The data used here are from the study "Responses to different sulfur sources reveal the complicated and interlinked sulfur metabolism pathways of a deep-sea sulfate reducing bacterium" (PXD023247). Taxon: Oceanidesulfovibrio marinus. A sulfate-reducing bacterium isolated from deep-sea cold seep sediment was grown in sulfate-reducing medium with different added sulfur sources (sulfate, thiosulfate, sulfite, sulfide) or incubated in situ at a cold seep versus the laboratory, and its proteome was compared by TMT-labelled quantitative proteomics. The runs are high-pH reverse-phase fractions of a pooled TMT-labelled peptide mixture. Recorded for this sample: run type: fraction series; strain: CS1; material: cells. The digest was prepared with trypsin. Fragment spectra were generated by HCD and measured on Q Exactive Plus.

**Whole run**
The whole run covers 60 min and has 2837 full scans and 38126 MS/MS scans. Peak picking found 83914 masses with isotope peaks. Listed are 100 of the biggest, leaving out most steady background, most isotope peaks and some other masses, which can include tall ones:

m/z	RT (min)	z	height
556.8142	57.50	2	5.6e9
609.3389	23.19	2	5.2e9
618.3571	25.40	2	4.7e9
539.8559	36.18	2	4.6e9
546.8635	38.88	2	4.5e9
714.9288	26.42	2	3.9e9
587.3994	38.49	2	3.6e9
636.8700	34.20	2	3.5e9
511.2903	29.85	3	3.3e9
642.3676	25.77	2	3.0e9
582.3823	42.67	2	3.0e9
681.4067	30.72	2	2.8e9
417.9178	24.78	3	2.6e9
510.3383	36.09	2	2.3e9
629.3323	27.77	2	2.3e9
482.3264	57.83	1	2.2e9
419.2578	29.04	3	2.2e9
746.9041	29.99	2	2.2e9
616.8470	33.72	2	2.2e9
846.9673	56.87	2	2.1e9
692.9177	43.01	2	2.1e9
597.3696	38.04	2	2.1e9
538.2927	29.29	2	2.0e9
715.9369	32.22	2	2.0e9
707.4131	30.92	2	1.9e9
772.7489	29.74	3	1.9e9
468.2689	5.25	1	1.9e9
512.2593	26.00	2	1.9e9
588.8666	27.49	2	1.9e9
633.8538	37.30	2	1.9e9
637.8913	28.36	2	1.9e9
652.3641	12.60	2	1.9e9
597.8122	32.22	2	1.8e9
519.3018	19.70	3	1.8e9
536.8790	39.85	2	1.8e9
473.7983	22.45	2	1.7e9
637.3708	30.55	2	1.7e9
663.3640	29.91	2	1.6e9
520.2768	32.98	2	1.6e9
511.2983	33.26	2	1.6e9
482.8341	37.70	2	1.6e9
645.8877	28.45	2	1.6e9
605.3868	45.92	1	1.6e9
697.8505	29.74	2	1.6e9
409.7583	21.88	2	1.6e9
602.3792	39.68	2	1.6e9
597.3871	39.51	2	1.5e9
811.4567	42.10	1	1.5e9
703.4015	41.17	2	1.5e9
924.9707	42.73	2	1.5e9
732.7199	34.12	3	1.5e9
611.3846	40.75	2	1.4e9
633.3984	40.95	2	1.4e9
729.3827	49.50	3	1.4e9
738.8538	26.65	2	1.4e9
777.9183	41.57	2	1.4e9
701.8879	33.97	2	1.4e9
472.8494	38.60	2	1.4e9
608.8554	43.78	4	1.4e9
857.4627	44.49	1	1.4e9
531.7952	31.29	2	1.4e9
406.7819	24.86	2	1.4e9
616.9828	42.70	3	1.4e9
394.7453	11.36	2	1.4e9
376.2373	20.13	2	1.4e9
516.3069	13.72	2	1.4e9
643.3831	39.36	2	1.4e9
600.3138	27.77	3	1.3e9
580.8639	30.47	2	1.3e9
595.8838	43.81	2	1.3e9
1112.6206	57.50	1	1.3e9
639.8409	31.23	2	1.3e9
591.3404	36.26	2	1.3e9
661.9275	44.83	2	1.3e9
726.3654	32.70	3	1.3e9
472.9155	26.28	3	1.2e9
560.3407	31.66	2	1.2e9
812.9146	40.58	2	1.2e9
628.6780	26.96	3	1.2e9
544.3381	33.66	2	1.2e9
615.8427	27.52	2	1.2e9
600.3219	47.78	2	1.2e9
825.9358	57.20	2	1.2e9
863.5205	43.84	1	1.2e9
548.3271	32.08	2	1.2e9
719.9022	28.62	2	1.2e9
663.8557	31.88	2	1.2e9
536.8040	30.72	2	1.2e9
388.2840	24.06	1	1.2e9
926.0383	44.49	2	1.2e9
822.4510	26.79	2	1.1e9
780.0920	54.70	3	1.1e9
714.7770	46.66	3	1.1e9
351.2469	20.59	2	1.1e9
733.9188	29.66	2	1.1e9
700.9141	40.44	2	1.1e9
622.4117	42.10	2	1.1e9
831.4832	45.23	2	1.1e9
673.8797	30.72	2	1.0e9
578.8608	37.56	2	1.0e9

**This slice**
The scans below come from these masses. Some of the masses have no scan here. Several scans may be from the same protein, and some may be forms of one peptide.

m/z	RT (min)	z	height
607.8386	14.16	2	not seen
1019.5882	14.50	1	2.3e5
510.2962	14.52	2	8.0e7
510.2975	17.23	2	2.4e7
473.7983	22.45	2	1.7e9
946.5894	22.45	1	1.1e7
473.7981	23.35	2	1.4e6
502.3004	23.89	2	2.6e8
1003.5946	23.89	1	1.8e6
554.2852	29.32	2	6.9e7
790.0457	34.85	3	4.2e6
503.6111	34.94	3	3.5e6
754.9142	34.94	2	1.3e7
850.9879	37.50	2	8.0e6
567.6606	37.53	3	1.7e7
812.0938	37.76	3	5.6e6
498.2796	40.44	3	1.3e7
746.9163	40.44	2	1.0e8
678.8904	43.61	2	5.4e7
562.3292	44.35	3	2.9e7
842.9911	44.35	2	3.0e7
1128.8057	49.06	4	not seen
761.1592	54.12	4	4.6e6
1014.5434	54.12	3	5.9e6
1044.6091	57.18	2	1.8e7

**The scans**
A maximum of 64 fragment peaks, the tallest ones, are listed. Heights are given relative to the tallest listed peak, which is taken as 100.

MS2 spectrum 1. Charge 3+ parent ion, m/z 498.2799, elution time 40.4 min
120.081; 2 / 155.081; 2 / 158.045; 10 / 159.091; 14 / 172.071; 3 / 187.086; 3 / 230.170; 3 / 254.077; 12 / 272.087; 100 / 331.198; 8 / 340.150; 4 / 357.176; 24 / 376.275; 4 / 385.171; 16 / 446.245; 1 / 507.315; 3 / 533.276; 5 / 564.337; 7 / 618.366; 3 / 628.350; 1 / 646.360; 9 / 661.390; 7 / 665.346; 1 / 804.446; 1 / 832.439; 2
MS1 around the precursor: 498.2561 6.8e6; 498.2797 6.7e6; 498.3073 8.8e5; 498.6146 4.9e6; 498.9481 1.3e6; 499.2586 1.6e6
Putative peptide: [+229.1629]-SESLWPGMK[+229.1629]
Est. probability: 99%
Also possible: none found
Protein: BMP family ABC transporter substrate-binding protein (DQK91_01575, A0A6P1ZQ49)
Labelled peaks: immonium W 159.091, whole tag 230.170, y4 2+ 331.198, y1 376.275, b2 446.245, y2 507.315, b3 533.276, y3 564.337, a4 618.366, b4-H2O 628.350, b4 646.360, y4 661.390, a5 804.446, b5 832.439

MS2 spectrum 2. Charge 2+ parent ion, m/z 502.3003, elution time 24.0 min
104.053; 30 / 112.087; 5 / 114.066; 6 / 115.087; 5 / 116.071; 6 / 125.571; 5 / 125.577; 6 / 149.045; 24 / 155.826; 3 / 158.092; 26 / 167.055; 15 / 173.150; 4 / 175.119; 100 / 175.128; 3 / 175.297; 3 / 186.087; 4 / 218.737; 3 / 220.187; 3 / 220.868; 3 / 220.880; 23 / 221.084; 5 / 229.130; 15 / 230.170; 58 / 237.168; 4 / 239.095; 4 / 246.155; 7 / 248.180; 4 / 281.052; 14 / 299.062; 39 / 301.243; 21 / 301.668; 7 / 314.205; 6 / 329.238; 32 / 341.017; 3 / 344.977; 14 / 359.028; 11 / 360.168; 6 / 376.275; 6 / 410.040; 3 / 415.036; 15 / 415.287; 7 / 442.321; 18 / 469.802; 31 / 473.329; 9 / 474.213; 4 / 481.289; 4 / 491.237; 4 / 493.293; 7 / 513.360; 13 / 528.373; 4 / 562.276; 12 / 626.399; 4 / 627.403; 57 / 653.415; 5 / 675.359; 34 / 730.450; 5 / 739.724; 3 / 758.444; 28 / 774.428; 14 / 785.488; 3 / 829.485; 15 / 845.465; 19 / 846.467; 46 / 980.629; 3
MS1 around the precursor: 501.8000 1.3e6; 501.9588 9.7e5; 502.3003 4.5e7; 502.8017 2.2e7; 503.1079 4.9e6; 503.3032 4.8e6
Putative peptide: [+229.1629]-VIANMAR
Est. probability: 99%
Also possible: none found
Protein: BMP family ABC transporter substrate-binding protein (DQK91_01575, A0A6P1ZQ49)
Labelled peaks: immonium M 104.053, immonium R-NH3 112.087, y1-NH3 158.092, y1 175.119, internal-AN 186.087, y2-NH3 229.130, whole tag 230.170, y2 246.155, a1 301.243, b1 329.238, y3-NH3 360.168, b2 442.321, y4-NH3 474.213, y4 491.237, prec-H2O 2+ 493.293, b3 513.360, y5 562.276, b4 627.403, y6 675.359, a5 730.450, b5 758.444, b6 829.485

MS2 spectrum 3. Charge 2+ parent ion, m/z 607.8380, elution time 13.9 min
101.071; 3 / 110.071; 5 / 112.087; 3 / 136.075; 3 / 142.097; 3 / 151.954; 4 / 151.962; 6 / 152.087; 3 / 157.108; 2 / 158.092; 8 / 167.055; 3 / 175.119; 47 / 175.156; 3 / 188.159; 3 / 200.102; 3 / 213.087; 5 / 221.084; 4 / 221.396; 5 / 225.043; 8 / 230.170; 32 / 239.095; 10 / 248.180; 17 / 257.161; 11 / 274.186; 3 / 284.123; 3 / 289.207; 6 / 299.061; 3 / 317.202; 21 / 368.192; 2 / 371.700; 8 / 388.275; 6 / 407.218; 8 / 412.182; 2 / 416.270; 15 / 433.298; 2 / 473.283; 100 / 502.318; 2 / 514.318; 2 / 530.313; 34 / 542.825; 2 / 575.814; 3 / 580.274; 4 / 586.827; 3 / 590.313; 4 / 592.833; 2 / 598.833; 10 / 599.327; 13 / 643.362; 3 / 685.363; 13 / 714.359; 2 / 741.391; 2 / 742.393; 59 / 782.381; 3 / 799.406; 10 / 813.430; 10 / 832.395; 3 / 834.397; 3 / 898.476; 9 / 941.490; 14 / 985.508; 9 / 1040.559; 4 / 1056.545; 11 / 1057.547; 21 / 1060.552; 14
Putative peptide: [+229.1629]-SVNPDAQVR
Est. probability: 99%
Also possible: none found
Protein: BMP family ABC transporter substrate-binding protein (DQK91_01575, A0A6P1ZQ49)
Labelled peaks: immonium Q 101.071, immonium R-NH3 112.087, y1-H2O 157.108, y1-NH3 158.092, y1 175.119, internal-AQ 200.102, internal-PD 213.087, whole tag 230.170, y2-NH3 257.161, y2 274.186, internal-PDA 284.123, a1 289.207, b1 317.202, a2 388.275, internal-PDAQ 412.182, b2 416.270, y4 473.283, a3 502.318, b3 530.313, prec-H2O 2+ 598.833, prec-NH3 2+ 599.327, y6 685.363, b5 742.393, y7-NH3 782.381, y7 799.406, b6 813.430, y8 898.476, b7 941.490, b8 1040.559

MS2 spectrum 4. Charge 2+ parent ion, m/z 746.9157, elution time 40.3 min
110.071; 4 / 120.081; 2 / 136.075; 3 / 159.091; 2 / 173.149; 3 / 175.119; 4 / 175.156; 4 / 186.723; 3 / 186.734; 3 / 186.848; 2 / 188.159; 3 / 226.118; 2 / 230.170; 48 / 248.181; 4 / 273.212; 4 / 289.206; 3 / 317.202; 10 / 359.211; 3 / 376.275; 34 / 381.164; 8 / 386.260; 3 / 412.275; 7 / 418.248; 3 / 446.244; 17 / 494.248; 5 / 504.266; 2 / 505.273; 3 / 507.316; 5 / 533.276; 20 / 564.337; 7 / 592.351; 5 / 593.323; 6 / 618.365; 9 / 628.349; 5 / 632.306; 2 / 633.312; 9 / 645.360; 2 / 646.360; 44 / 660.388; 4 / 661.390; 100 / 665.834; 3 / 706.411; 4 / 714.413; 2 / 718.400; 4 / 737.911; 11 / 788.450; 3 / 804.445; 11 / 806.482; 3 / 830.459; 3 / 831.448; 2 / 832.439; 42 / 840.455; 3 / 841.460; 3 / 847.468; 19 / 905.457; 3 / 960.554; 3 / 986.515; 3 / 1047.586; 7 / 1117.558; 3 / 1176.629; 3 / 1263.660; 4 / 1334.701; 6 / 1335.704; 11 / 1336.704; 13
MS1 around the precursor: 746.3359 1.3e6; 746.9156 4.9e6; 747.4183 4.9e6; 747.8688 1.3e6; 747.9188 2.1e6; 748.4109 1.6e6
The same neutral mass as scan 1, in a different charge state and at about the same time. Recurring here: scan 1's b2, b3, b4, b5, y1, y2, y3 and y4.
Putative peptide: [+229.1629]-SESLWPGMK[+229.1629]
Est. probability: 99%
Also possible: none found
Protein: BMP family ABC transporter substrate-binding protein (DQK91_01575, A0A6P1ZQ49)
Labelled peaks: immonium W 159.091, whole tag 230.170, a1 289.206, b1 317.202, y1 376.275, a2 418.248, b2 446.244, y2 507.316, b3 533.276, y3 564.337, a4 618.365, b4-H2O 628.349, b4 646.360, y4 661.390, prec-H2O 2+ 737.911, a5 804.445, b5 832.439, y5 847.468, y6 960.554, b7 986.515, y7 1047.586, b8 1117.558, y8 1176.629

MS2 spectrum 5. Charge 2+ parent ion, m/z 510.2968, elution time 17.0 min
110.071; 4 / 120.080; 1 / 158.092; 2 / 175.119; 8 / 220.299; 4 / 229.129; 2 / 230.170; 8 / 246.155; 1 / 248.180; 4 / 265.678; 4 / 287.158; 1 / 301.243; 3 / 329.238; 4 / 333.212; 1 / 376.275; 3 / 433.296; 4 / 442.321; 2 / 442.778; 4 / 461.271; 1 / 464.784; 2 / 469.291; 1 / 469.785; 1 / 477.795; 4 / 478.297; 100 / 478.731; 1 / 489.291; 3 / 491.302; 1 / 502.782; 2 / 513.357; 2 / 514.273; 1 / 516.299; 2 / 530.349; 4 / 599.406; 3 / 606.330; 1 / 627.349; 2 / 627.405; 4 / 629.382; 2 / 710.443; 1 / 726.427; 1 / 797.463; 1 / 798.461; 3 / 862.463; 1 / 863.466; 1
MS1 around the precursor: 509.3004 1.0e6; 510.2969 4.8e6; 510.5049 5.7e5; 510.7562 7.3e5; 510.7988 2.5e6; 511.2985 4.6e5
Relative to scan 2, the neutral mass is about 15.99 Da heavier. The peaks in common include that scan's b1, b2, b3, b4, y1 and y2.
Putative peptide: [+229.1629]-VIANM[+15.9949]AR
Est. probability: 90%
Also possible: none found
Protein: BMP family ABC transporter substrate-binding protein (DQK91_01575, A0A6P1ZQ49)
Labelled peaks: y1-NH3 158.092, y1 175.119, y2-NH3 229.129, whole tag 230.170, y2 246.155, a1 301.243, b1 329.238, b2 442.321, prec-CH4SO 2+ 478.297, b3 513.357, y5-CH4SO 514.273, a4 599.406, b4 627.405, b5-CH4SO 710.443

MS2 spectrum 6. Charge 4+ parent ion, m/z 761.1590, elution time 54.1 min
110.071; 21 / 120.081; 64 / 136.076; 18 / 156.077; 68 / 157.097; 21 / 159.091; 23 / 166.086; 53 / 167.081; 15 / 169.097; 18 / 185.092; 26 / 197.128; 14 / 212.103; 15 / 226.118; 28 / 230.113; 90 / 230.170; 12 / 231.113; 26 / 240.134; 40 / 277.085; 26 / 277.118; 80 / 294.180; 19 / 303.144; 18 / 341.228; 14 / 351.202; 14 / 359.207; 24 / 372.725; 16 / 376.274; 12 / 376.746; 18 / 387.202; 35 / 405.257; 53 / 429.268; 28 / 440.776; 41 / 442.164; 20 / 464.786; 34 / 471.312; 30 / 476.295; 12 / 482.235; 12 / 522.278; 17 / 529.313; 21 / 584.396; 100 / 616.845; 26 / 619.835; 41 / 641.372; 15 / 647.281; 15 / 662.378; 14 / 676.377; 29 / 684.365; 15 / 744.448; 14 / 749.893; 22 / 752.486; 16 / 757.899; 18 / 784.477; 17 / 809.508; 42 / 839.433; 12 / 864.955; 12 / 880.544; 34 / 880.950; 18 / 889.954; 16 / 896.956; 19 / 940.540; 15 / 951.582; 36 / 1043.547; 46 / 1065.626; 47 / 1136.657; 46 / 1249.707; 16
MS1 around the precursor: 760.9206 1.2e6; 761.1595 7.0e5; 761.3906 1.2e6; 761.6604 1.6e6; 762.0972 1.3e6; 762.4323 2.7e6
Putative peptide: [+229.1629]-LQIPAGAANPSPPVGPALGQHGLNIM[+15.9949]EF
Est. probability: 90%
Also possible: none found
Protein: Large ribosomal subunit protein uL11 (rplK, A0A6P1ZJY9)
Labelled peaks: immonium H 110.071, immonium F 120.081, y1 166.086, internal-PAG 226.118, whole tag 230.170, y2-H2O 277.118, internal-PPV 294.180, internal-PPVG 351.202, y3 442.164, b2 471.312, internal-PAGAAN 482.235, b3 584.396, b5 752.486, b6 809.508, y17-CH4SO 2+ 864.955, b7 880.544, y17 2+ 896.956, b8 951.582, b9 1065.626, b11 1249.707

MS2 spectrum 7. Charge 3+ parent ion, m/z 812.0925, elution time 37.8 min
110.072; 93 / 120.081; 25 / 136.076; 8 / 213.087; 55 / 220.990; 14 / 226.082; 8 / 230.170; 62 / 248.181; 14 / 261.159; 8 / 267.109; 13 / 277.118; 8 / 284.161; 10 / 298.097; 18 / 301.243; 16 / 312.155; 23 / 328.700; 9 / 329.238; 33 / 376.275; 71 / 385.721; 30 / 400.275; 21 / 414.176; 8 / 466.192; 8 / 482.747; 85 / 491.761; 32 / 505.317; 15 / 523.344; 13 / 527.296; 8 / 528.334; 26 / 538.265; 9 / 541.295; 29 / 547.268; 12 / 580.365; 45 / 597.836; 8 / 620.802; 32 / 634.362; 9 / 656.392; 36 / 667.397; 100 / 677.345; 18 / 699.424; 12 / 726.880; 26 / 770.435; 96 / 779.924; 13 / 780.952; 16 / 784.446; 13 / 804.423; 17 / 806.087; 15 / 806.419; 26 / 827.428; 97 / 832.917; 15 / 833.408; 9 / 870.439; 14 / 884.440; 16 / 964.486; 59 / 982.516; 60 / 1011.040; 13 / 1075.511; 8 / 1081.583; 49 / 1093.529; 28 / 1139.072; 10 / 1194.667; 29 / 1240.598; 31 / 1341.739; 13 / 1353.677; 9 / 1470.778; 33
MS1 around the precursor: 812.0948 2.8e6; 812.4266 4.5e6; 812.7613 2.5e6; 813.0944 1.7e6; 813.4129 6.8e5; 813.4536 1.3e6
Putative peptide: [+229.1629]-VAQQNPDVIFEHC[+57.0215]SGFK[+229.1629]
Est. probability: 99%
Also possible: none found
Protein: BMP family ABC transporter substrate-binding protein (DQK91_01575, A0A6P1ZQ49)
Labelled peaks: immonium H 110.072, immonium F 120.081, internal-PD 213.087, whole tag 230.170, internal-IF 261.159, internal-EH 267.109, internal-FE 277.118, internal-HC[+57.0215] 298.097, a1 301.243, internal-PDV 312.155, b1 329.238, y1 376.275, b2 400.275, internal-FEH 414.176, y6 2+ 482.747, y2 523.344, b3 528.334, y7-H2O 2+ 538.265, y7 2+ 547.268, y3 580.365, y8 2+ 620.802, b4 656.392, y4 667.397, y9 2+ 677.345, y10 2+ 726.880, b5 770.435, b12 2+ 804.423, prec-H2O 3+ 806.087, prec-NH3 3+ 806.419, y5 827.428, y12 2+ 832.917, b13 2+ 884.440, y6 964.486, b7 982.516, y7-H2O 1075.511, b8 1081.583, y7 1093.529, b9 1194.667, y8 1240.598, b10 1341.739, y9 1353.677, b11 1470.778

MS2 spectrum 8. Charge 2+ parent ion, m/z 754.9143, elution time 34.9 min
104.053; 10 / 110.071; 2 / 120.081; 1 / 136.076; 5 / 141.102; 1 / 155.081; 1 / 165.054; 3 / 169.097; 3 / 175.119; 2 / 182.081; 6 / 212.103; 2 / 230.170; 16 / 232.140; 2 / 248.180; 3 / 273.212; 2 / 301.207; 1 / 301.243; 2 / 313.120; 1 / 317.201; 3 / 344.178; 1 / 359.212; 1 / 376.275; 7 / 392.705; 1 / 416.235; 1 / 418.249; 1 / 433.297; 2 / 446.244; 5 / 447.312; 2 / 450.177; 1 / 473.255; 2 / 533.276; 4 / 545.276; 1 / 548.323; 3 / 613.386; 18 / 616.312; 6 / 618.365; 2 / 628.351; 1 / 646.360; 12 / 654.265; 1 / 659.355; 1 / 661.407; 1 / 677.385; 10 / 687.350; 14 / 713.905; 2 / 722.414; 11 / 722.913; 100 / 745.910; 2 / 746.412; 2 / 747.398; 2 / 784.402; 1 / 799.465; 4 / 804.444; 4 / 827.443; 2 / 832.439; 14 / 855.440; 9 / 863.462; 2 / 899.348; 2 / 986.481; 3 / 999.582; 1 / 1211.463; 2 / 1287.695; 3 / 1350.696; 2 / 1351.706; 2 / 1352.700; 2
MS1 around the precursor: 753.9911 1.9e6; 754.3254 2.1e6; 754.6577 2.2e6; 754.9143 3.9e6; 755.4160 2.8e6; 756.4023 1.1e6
Against scan 1, the neutral mass is about 16.00 Da heavier. The peaks in common include that scan's b2, b3, b4, b5 and y1. Shifted by that mass: that scan's y4 to 677.385.
Putative peptide: [+229.1629]-SESLWPGM[+15.9949]K[+229.1629]
Est. probability: 98%
Also possible: none found
Protein: BMP family ABC transporter substrate-binding protein (DQK91_01575, A0A6P1ZQ49)
Labelled peaks: immonium M 104.053, whole tag 230.170, b1 317.201, y1 376.275, a2 418.249, b2 446.244, b3 533.276, y4-CH4SO 613.386, a4 618.365, b4-H2O 628.351, b4 646.360, y4 677.385, prec-CH4SO 2+ 722.913, prec-H2O 2+ 745.910, prec-H2O 2+ 13C 746.412, y5-CH4SO 799.465, a5 804.444, b5 832.439, y5 863.462, y7-CH4SO 999.582

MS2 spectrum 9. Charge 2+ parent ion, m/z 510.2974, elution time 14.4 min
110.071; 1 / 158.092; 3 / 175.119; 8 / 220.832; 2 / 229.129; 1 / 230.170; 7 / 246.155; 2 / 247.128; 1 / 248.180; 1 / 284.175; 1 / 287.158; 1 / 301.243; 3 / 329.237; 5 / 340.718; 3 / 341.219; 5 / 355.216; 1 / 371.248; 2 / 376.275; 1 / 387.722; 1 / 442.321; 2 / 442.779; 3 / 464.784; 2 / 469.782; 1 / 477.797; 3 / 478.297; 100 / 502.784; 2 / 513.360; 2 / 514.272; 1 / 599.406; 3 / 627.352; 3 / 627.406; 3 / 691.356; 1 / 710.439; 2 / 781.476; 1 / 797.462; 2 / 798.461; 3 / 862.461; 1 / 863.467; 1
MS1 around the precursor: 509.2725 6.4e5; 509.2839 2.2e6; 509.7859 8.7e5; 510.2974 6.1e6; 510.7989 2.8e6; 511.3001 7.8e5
Same precursor as scan 5, but 3 min earlier. The peaks in common include that scan's b1, b2, b3, b4, y1 and y2.
Putative peptide: [+229.1629]-VIANM[+15.9949]AR
Est. probability: 99%
Also possible: none found
Protein: BMP family ABC transporter substrate-binding protein (DQK91_01575, A0A6P1ZQ49)
Labelled peaks: y1-NH3 158.092, y1 175.119, y2-NH3 229.129, whole tag 230.170, y2 246.155, a1 301.243, b1 329.237, b2 442.321, prec-CH4SO 2+ 478.297, b3 513.360, y5-CH4SO 514.272, a4 599.406, y6-CH4SO 627.352, b4 627.406, y6 691.356, b5-CH4SO 710.439, b6-CH4SO 781.476

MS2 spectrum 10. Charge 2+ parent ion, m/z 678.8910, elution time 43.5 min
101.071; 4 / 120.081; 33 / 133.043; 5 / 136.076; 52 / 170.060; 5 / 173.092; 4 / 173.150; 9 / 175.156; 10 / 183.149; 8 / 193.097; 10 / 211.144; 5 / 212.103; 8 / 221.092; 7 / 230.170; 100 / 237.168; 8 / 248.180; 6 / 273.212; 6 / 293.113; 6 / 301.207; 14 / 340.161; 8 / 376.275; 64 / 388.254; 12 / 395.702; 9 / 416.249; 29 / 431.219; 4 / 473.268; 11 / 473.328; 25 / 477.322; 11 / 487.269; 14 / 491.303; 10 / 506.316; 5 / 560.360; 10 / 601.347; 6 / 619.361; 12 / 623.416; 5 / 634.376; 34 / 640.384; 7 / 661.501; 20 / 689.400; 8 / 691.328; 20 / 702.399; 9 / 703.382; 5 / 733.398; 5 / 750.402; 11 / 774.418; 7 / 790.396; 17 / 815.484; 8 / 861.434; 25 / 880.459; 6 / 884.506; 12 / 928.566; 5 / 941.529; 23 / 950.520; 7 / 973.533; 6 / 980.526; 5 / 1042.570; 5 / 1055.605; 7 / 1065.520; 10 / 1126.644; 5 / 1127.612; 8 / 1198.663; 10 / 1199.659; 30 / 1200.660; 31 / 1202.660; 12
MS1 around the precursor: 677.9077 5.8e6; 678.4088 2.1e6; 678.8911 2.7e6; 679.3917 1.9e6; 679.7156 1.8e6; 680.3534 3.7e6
Putative peptide: [+229.1629]-WGPFYTK[+229.1629]
Est. probability: 95%
Also possible: none found
Protein: BMP family ABC transporter substrate-binding protein (DQK91_01575, A0A6P1ZQ49)
Labelled peaks: immonium F 120.081, immonium Y 136.076, whole tag 230.170, y1 376.275, a1 388.254, b1 416.249, b2 473.268, y2 477.322, y3 640.384, b5 880.459, y5 884.506, y6 941.529

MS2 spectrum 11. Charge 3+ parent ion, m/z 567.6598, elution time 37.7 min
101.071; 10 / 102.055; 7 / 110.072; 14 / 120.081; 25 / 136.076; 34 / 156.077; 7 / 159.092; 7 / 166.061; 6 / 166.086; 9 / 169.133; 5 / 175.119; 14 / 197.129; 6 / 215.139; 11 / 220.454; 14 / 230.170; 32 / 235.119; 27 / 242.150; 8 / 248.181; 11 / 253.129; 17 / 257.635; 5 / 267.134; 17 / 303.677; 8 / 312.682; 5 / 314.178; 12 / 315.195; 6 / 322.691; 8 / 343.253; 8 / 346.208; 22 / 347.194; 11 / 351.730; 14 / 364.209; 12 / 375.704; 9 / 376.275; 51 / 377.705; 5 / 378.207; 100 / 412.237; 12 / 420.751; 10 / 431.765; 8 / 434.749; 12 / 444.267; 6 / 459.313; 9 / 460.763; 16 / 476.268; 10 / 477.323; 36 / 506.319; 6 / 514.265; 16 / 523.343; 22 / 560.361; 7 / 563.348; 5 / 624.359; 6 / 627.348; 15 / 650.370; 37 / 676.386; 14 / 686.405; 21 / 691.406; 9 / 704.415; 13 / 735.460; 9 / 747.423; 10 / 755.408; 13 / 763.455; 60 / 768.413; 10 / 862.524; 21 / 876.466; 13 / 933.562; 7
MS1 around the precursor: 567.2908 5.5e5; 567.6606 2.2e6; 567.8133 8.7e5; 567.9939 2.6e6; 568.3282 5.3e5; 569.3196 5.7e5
Putative peptide: [+229.1629]-YLSGIVAGSM[+15.9949]TK[+229.1629]
Est. probability: 99%
Also possible: none found
Protein: BMP family ABC transporter substrate-binding protein (DQK91_01575, A0A6P1ZQ49)
Labelled peaks: immonium Y 136.076, whole tag 230.170, y3-H2O 2+ 303.677, y3 2+ 312.682, y4-H2O 2+ 347.194, y5-H2O 2+ 375.704, y1 376.275, y2-H2O 459.313, y2 477.323, b2 506.319, y3-CH4SO 560.361, y3 624.359, b4 650.370, y5-CH4SO 704.415, a5 735.460, b5 763.455, y5 768.413, b6 862.524, b7 933.562

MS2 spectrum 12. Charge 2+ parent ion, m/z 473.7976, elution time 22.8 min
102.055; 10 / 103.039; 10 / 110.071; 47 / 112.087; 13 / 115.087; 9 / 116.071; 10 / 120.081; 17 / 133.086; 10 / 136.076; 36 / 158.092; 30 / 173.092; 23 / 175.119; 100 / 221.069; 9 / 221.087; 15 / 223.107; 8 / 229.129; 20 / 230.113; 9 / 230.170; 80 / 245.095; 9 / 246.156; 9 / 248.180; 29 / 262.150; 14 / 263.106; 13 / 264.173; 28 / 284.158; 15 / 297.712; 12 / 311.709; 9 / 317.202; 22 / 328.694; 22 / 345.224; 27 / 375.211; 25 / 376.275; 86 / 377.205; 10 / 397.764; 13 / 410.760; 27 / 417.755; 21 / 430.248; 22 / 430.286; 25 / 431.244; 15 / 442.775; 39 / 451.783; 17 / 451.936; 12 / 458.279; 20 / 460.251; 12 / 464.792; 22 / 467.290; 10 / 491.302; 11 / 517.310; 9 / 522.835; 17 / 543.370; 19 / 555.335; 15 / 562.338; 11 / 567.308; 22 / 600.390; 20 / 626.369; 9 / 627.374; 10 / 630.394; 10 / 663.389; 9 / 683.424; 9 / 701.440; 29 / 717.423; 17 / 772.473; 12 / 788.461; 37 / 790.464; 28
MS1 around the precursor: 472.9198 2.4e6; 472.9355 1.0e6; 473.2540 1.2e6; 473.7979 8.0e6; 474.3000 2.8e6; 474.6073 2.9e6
Putative peptide: [+229.1629]-SILGTAR
Est. probability: 99%
Also possible: none found
Protein: Large ribosomal subunit protein uL11 (rplK, A0A6P1ZJY9)
Labelled peaks: immonium R-NH3 112.087, y1-NH3 158.092, y1 175.119, y2-NH3 229.129, internal-GTA 230.113, whole tag 230.170, y2 246.156, b1 317.202, b2 430.286, prec-H2O 2+ 464.792, y5 517.310, b3 543.370, b4 600.390, y6 630.394, b5-H2O 683.424, b5 701.440, b6 772.473

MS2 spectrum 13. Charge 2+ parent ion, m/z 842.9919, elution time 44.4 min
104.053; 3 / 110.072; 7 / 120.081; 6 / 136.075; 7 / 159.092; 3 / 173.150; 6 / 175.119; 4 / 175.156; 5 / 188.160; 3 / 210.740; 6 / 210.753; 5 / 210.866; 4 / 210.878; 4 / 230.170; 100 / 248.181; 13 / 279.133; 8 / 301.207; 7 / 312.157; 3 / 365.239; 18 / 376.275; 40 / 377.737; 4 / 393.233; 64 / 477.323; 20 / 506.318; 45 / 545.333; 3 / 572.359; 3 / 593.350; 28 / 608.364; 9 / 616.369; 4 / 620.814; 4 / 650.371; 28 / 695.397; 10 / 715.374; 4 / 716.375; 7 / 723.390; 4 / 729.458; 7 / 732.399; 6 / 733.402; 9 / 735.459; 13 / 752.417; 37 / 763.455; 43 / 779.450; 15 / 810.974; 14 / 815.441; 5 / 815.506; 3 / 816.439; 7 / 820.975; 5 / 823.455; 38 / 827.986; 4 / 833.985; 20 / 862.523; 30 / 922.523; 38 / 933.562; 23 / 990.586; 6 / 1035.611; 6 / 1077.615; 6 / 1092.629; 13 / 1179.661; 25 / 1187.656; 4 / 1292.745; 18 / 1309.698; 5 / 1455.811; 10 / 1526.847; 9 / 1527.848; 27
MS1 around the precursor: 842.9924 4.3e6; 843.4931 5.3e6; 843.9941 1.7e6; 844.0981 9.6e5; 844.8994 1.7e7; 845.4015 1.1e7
Against scan 11, this peptide measures about 15.99 Da lighter. Recurring here: scan 11's b2, b4, b5, b6, b7, y1 and y2. Moved by the same mass: scan 11's y3 to 608.364, y5 to 752.417.
Putative peptide: [+229.1629]-YLSGIVAGSMTK[+229.1629]
Est. probability: 99%
Also possible: none found
Protein: BMP family ABC transporter substrate-binding protein (DQK91_01575, A0A6P1ZQ49)
Labelled peaks: immonium M 104.053, immonium Y 136.075, whole tag 230.170, a1 365.239, y1 376.275, b1 393.233, y2 477.323, b2 506.318, b3 593.350, y3 608.364, b4 650.371, y4 695.397, a5 735.459, y5 752.417, b5 763.455, y6 823.455, prec-H2O 2+ 833.985, b6 862.523, y7 922.523, b7 933.562, b8 990.586, y8 1035.611, b9 1077.615, y9 1092.629, y10 1179.661, y11 1292.745, b11 1309.698

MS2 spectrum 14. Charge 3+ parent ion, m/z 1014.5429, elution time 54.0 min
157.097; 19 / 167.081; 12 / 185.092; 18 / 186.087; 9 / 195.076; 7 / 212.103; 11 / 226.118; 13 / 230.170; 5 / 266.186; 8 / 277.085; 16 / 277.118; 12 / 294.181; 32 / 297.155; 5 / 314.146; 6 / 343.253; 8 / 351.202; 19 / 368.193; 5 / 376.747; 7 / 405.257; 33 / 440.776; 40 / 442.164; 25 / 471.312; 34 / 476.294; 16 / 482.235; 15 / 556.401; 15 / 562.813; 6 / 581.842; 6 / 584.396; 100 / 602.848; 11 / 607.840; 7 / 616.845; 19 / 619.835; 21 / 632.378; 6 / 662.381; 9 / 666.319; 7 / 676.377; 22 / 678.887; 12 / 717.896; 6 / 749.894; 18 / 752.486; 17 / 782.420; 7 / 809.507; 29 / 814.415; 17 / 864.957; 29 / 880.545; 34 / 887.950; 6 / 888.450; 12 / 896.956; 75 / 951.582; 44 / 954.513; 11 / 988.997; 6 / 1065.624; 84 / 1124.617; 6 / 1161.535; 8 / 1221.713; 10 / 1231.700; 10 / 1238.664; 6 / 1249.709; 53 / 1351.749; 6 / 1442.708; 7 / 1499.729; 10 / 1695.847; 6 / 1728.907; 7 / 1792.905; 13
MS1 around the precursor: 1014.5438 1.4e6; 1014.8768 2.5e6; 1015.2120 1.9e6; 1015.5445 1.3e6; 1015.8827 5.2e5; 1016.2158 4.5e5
The same neutral mass as scan 6, at another charge and at about the same time. The peaks in common include that scan's b5, b6, b7, b8, b9, b11, y3 and y17 2+.
Putative peptide: [+229.1629]-LQIPAGAANPSPPVGPALGQHGLNIM[+15.9949]EF
Est. probability: 99%
Also possible: none found
Protein: Large ribosomal subunit protein uL11 (rplK, A0A6P1ZJY9)
Labelled peaks: internal-VG 157.097, internal-PS-H2O 167.081, internal-PS 185.092, internal-AN 186.087, internal-NP 212.103, internal-PAG 226.118, whole tag 230.170, internal-M[+15.9949]E 277.085, y2-H2O 277.118, internal-PPV 294.181, internal-PAGA 297.155, internal-GAAN 314.146, b1 343.253, internal-PPVG 351.202, internal-PAGAA 368.193, y3 442.164, b2 471.312, internal-PAGAAN 482.235, a3 556.401, b3 584.396, b5 752.486, b6 809.507, y17-CH4SO 2+ 864.957, b7 880.545, y17-H2O 2+ 887.950, y17-NH3 2+ 888.450, y17 2+ 896.956, b8 951.582, y19 2+ 988.997, b9 1065.624, y10 1161.535, a11 1221.713, b11-H2O 1231.700, b11 1249.709, y13 1442.708, y14 1499.729, y16 1695.847, y17-CH4SO 1728.907, y17 1792.905

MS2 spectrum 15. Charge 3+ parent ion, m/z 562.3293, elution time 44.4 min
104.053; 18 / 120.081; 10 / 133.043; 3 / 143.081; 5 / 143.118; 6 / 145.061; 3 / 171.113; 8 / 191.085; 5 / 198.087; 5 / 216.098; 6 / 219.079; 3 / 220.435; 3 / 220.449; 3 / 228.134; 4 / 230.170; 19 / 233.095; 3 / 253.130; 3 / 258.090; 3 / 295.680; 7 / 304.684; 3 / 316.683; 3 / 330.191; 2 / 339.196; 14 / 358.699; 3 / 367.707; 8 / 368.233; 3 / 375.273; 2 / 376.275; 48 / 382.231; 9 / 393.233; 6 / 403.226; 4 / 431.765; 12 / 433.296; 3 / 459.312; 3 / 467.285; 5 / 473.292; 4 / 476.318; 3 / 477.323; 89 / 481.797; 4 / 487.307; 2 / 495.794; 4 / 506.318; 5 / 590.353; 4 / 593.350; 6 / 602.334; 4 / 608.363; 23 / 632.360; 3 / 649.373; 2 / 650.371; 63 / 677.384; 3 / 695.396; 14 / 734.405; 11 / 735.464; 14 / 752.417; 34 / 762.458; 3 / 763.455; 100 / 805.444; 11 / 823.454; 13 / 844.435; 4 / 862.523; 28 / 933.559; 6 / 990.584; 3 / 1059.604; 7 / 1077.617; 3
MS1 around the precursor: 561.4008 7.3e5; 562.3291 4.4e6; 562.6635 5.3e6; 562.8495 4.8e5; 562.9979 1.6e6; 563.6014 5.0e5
The same neutral mass as scan 13, in a different charge state and at about the same time. Recurring here: scan 13's b8, b9, y1, y2, y3, y4, y5 and y6.
Putative peptide: [+229.1629]-YLSGIVAGSMTK[+229.1629]
Est. probability: 99%
Also possible: none found
Protein: BMP family ABC transporter substrate-binding protein (DQK91_01575, A0A6P1ZQ49)
Labelled peaks: immonium M 104.053, internal-GI-CO 143.118, internal-SG 145.061, internal-GI 171.113, internal-SM-CO 191.085, internal-AGS-H2O 198.087, internal-AGS 216.098, internal-SM 219.079, internal-VAG 228.134, whole tag 230.170, internal-MT 233.095, y3-H2O 2+ 295.680, y3 2+ 304.684, y4-H2O 2+ 339.196, y5-H2O 2+ 367.707, y1 376.275, b1 393.233, y6-H2O 2+ 403.226, y2-H2O 459.312, y2 477.323, b2 506.318, y3-H2O 590.353, b3 593.350, y3 608.363, b4-H2O 632.360, b4 650.371, y4-H2O 677.384, y4 695.396, y5-H2O 734.405, a5 735.464, y5 752.417, b5 763.455, y6-H2O 805.444, y6 823.454, b6 862.523, b7 933.559, b8 990.584, b9-H2O 1059.604, b9 1077.617

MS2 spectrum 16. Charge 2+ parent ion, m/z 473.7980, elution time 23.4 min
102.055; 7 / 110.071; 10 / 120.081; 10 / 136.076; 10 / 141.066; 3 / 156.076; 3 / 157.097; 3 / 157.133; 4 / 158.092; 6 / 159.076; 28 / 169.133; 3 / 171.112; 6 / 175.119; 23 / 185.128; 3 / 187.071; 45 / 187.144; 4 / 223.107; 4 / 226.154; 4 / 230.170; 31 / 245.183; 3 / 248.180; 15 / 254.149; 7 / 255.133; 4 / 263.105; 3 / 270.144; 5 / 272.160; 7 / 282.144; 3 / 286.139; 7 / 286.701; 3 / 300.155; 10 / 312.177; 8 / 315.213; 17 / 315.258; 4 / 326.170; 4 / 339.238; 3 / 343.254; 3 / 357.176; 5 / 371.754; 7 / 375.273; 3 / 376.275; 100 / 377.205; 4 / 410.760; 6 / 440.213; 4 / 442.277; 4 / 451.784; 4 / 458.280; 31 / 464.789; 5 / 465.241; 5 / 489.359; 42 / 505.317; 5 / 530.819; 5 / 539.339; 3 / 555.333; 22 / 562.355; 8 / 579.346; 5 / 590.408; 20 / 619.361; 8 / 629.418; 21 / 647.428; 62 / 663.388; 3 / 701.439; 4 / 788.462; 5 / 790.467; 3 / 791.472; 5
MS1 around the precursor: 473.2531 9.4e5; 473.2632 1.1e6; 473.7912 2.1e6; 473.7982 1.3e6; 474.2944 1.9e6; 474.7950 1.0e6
Putative peptide: [+229.1629]-SILGTAR
Est. probability: 90%
Also possible: none found
Protein: Large ribosomal subunit protein uL11 (rplK, A0A6P1ZJY9)
Labelled peaks: y1-NH3 158.092, y1 175.119, whole tag 230.170, prec-H2O 2+ 464.789, b5 701.439

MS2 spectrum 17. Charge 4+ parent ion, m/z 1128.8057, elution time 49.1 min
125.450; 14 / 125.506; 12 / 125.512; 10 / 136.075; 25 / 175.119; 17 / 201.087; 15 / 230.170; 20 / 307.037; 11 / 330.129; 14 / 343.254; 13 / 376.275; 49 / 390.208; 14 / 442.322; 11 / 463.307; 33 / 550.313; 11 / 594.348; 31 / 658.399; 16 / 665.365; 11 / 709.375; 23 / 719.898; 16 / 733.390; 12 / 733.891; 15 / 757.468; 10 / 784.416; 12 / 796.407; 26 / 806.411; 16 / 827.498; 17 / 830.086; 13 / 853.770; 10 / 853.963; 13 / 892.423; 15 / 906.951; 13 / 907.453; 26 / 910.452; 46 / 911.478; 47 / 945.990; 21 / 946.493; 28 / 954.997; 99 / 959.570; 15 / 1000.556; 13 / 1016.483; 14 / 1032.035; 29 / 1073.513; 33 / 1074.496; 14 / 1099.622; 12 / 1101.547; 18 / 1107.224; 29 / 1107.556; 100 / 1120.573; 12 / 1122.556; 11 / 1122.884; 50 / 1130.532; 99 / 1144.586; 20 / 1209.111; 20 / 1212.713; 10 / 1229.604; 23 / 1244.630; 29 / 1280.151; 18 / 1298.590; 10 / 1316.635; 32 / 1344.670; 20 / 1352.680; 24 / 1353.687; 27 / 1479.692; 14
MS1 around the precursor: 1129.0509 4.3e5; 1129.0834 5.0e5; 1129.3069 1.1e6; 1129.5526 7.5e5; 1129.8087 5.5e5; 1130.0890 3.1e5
Putative peptide: [+229.1629]-SLLDVGADVITQHQDSP[+15.9949]GPQEAAEEAGAYSVGYNSDMSK[+229.1629] picked at isotope +1
Est. probability: 50%
Also possible: [+229.1629]-SLLDVGADVITQHQDSPGP[+15.9949]QEAAEEAGAYSVGYNSDMSK[+229.1629] picked at isotope +1 [35%]
The doubt is over which residue is modified.
Protein: BMP family ABC transporter substrate-binding protein (DQK91_01575, A0A6P1ZQ49)
Labelled peaks (best match): immonium Y 136.075, internal-SP[+15.9949] 201.087, whole tag 230.170, internal-AEE 330.129, y1 376.275, y2 463.307, y3 594.348, b4 658.399, y4 709.375, b5 757.468, y5 796.407, b14 2+ 853.963, y6 910.452, b15 2+ 911.478, b16-H2O 2+ 945.990, b16-NH3 2+ 946.493, b16 2+ 954.997, b8 1000.556, y7 1073.513, b9 1099.622, y8 1130.532, b10 1212.713, y9 1229.604, y10 1316.635, b24 2+ 1352.680, y11 1479.692

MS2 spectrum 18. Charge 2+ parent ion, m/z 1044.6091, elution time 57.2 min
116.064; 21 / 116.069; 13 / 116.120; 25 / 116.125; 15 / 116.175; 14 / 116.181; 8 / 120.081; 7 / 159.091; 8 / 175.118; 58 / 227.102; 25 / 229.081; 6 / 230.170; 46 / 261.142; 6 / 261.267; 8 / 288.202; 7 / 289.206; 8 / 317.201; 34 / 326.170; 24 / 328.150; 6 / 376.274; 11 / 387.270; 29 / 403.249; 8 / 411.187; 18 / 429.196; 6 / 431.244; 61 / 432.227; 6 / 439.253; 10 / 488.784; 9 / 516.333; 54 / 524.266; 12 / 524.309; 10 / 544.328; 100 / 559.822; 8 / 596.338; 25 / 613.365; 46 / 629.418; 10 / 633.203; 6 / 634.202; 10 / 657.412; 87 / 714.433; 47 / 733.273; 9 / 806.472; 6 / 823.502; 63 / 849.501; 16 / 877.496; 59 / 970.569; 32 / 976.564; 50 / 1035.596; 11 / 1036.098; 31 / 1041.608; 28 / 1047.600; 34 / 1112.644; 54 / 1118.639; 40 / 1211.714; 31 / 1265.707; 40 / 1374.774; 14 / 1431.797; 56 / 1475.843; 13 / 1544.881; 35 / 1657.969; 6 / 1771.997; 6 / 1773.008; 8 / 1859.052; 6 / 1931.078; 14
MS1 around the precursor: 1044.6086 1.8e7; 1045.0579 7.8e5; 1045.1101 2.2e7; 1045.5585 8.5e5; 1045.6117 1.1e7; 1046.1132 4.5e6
Putative peptide: [+229.1629]-SNILGYVAAFPIPEVIR
Est. probability: 99%
Also possible: none found
Protein: BMP family ABC transporter substrate-binding protein (DQK91_01575, A0A6P1ZQ49)
Labelled peaks: immonium F 120.081, y1 175.118, internal-PE 227.102, whole tag 230.170, y2 288.202, a1 289.206, b1 317.201, internal-PEV 326.170, y3 387.270, a2 403.249, b2 431.244, internal-IPEV 439.253, a3 516.333, b3 544.328, y5-NH3 596.338, y5 613.365, a4 629.418, b4 657.412, b5 714.433, y7-NH3 806.472, y7 823.502, a6 849.501, b6 877.496, y8 970.569, b7 976.564, prec-H2O 2+ 1035.596, prec-NH3 2+ 1036.098, y9 1041.608, b8 1047.600, y10 1112.644, b9 1118.639, y11 1211.714, b10 1265.707, y12 1374.774, y13 1431.797, b12 1475.843, y14 1544.881, y15 1657.969, y16 1771.997, y16 13C 1773.008

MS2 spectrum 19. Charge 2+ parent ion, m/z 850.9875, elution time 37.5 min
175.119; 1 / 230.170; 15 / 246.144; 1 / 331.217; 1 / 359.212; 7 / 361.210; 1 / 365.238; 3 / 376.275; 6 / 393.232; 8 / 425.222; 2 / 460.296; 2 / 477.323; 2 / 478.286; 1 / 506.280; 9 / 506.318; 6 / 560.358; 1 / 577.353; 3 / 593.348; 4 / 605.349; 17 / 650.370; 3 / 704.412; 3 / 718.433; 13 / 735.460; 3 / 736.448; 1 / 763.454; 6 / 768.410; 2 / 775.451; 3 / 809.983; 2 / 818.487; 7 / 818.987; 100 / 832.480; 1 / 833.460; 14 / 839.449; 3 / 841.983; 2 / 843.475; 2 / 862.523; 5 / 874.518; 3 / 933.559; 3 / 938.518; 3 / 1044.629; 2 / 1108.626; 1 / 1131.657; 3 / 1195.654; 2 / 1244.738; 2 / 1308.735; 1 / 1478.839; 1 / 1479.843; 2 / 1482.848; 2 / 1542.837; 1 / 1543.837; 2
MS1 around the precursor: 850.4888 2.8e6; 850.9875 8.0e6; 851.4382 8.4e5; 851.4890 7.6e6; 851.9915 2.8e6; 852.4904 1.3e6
The same neutral mass as scan 11, at another charge and at about the same time. The peaks in common include scan 11's b2, b4, b5, b6, b7, y1, y2 and y5.
Putative peptide: [+229.1629]-YLSGIVAGSM[+15.9949]TK[+229.1629]
Est. probability: 99%
Also possible: none found
Protein: BMP family ABC transporter substrate-binding protein (DQK91_01575, A0A6P1ZQ49)
Labelled peaks: whole tag 230.170, a1 365.238, y1 376.275, b1 393.232, y2-NH3 460.296, y2 477.323, b2 506.318, y3-CH4SO 560.358, b3 593.348, b4 650.370, y5-CH4SO 704.412, a5 735.460, b5 763.454, y5 768.410, y6-CH4SO 775.451, prec-CH4SO 2+ 818.987, y6 839.449, prec-H2O 2+ 841.983, b6 862.523, y7-CH4SO 874.518, b7 933.559, y7 938.518, y9-CH4SO 1044.629, y9 1108.626, y10-CH4SO 1131.657, y10 1195.654, y11-CH4SO 1244.738, y11 1308.735

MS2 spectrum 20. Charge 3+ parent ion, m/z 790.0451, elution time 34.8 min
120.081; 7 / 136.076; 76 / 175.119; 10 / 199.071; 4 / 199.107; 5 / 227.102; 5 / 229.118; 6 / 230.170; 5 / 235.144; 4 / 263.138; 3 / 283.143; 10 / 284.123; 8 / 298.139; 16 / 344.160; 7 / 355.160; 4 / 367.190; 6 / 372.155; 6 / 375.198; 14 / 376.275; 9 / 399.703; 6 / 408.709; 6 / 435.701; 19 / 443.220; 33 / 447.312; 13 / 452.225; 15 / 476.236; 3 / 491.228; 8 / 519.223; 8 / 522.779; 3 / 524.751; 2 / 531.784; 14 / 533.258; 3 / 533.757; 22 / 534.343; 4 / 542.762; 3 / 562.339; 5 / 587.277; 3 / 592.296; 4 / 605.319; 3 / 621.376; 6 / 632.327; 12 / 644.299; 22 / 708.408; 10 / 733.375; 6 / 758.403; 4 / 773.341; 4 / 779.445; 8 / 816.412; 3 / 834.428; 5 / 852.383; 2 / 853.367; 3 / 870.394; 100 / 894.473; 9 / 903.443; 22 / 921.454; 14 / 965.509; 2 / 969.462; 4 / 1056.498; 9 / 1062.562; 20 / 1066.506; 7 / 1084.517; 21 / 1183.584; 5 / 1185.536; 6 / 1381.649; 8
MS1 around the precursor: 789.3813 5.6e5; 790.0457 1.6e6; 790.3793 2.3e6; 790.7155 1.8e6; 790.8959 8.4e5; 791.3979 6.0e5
Putative peptide: [+229.1629]-MDGVTTSYVESVPEGPDAER
Est. probability: 99%
Also possible: none found
Protein: BMP family ABC transporter substrate-binding protein (DQK91_01575, A0A6P1ZQ49)
Labelled peaks: immonium Y 136.076, y1 175.119, internal-PE-CO 199.107, internal-PE 227.102, internal-VE 229.118, whole tag 230.170, internal-YV-CO 235.144, internal-YV 263.138, internal-PEG 284.123, y3 375.198, y8 2+ 435.701, b2 476.236, b3 533.258, y5 587.277, b4 632.327, y6 644.299, b5 733.375, y7 773.341, b6-H2O 816.412, b6 834.428, y8-H2O 852.383, y8-NH3 853.367, y8 870.394, b7-H2O 903.443, b7 921.454, y9 969.462, y10 1056.498, b8-H2O 1066.506, b8 1084.517, b9 1183.584, y11 1185.536, b11-H2O 1381.649

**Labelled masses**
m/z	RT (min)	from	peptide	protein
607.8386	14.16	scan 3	[+229.1629]-SVNPDAQVR	BMP family ABC transporter substrate-binding protein (A0A6P1ZQ49)
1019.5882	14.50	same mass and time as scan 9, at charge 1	[+229.1629]-VIANM[+15.9949]AR	BMP family ABC transporter substrate-binding protein (A0A6P1ZQ49)
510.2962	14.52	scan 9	[+229.1629]-VIANM[+15.9949]AR	BMP family ABC transporter substrate-binding protein (A0A6P1ZQ49)
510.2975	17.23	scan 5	[+229.1629]-VIANM[+15.9949]AR	BMP family ABC transporter substrate-binding protein (A0A6P1ZQ49)
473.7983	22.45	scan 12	[+229.1629]-SILGTAR	rplK
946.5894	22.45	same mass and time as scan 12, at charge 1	[+229.1629]-SILGTAR	rplK
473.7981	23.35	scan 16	[+229.1629]-SILGTAR	rplK
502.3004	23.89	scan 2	[+229.1629]-VIANMAR	BMP family ABC transporter substrate-binding protein (A0A6P1ZQ49)
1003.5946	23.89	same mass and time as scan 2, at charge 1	[+229.1629]-VIANMAR	BMP family ABC transporter substrate-binding protein (A0A6P1ZQ49)
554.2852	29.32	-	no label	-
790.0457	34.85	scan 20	[+229.1629]-MDGVTTSYVESVPEGPDAER	BMP family ABC transporter substrate-binding protein (A0A6P1ZQ49)
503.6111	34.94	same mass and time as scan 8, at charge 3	[+229.1629]-SESLWPGM[+15.9949]K[+229.1629]	BMP family ABC transporter substrate-binding protein (A0A6P1ZQ49)
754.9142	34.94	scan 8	[+229.1629]-SESLWPGM[+15.9949]K[+229.1629]	BMP family ABC transporter substrate-binding protein (A0A6P1ZQ49)
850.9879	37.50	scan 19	[+229.1629]-YLSGIVAGSM[+15.9949]TK[+229.1629]	BMP family ABC transporter substrate-binding protein (A0A6P1ZQ49)
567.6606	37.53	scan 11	[+229.1629]-YLSGIVAGSM[+15.9949]TK[+229.1629]	BMP family ABC transporter substrate-binding protein (A0A6P1ZQ49)
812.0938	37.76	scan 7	[+229.1629]-VAQQNPDVIFEHC[+57.0215]SGFK[+229.1629]	BMP family ABC transporter substrate-binding protein (A0A6P1ZQ49)
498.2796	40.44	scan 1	[+229.1629]-SESLWPGMK[+229.1629]	BMP family ABC transporter substrate-binding protein (A0A6P1ZQ49)
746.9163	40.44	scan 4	[+229.1629]-SESLWPGMK[+229.1629]	BMP family ABC transporter substrate-binding protein (A0A6P1ZQ49)
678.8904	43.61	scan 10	[+229.1629]-WGPFYTK[+229.1629]	BMP family ABC transporter substrate-binding protein (A0A6P1ZQ49)
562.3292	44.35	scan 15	[+229.1629]-YLSGIVAGSMTK[+229.1629]	BMP family ABC transporter substrate-binding protein (A0A6P1ZQ49)
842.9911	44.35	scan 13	[+229.1629]-YLSGIVAGSMTK[+229.1629]	BMP family ABC transporter substrate-binding protein (A0A6P1ZQ49)
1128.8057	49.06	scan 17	[+229.1629]-SLLDVGADVITQHQDSP[+15.9949]GPQEAAEEAGAYSVGYNSDMSK[+229.1629] picked at isotope +1 (site uncertain)	BMP family ABC transporter substrate-binding protein (A0A6P1ZQ49)
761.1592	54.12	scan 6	[+229.1629]-LQIPAGAANPSPPVGPALGQHGLNIM[+15.9949]EF	rplK
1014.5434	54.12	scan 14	[+229.1629]-LQIPAGAANPSPPVGPALGQHGLNIM[+15.9949]EF	rplK
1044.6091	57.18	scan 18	[+229.1629]-SNILGYVAAFPIPEVIR	BMP family ABC transporter substrate-binding protein (A0A6P1ZQ49)

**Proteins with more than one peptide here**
- Scans 1, 2, 3, 4, 5, 7, 8, 9, 10, 11, 13, 15, 17, 18, 19 and 20: 9 peptides of BMP family ABC transporter substrate-binding protein (DQK91_01575, A0A6P1ZQ49). These scans cover residues 58-84, 104-120, 137-165, 176-184, 203-241, 255-261 and 273-281 of its 356 residues.
- Scans 6, 12, 14 and 16: 2 peptides of Large ribosomal subunit protein uL11 (rplK, A0A6P1ZJY9). These scans cover residues 11-38 and 127-133 of its 141 residues.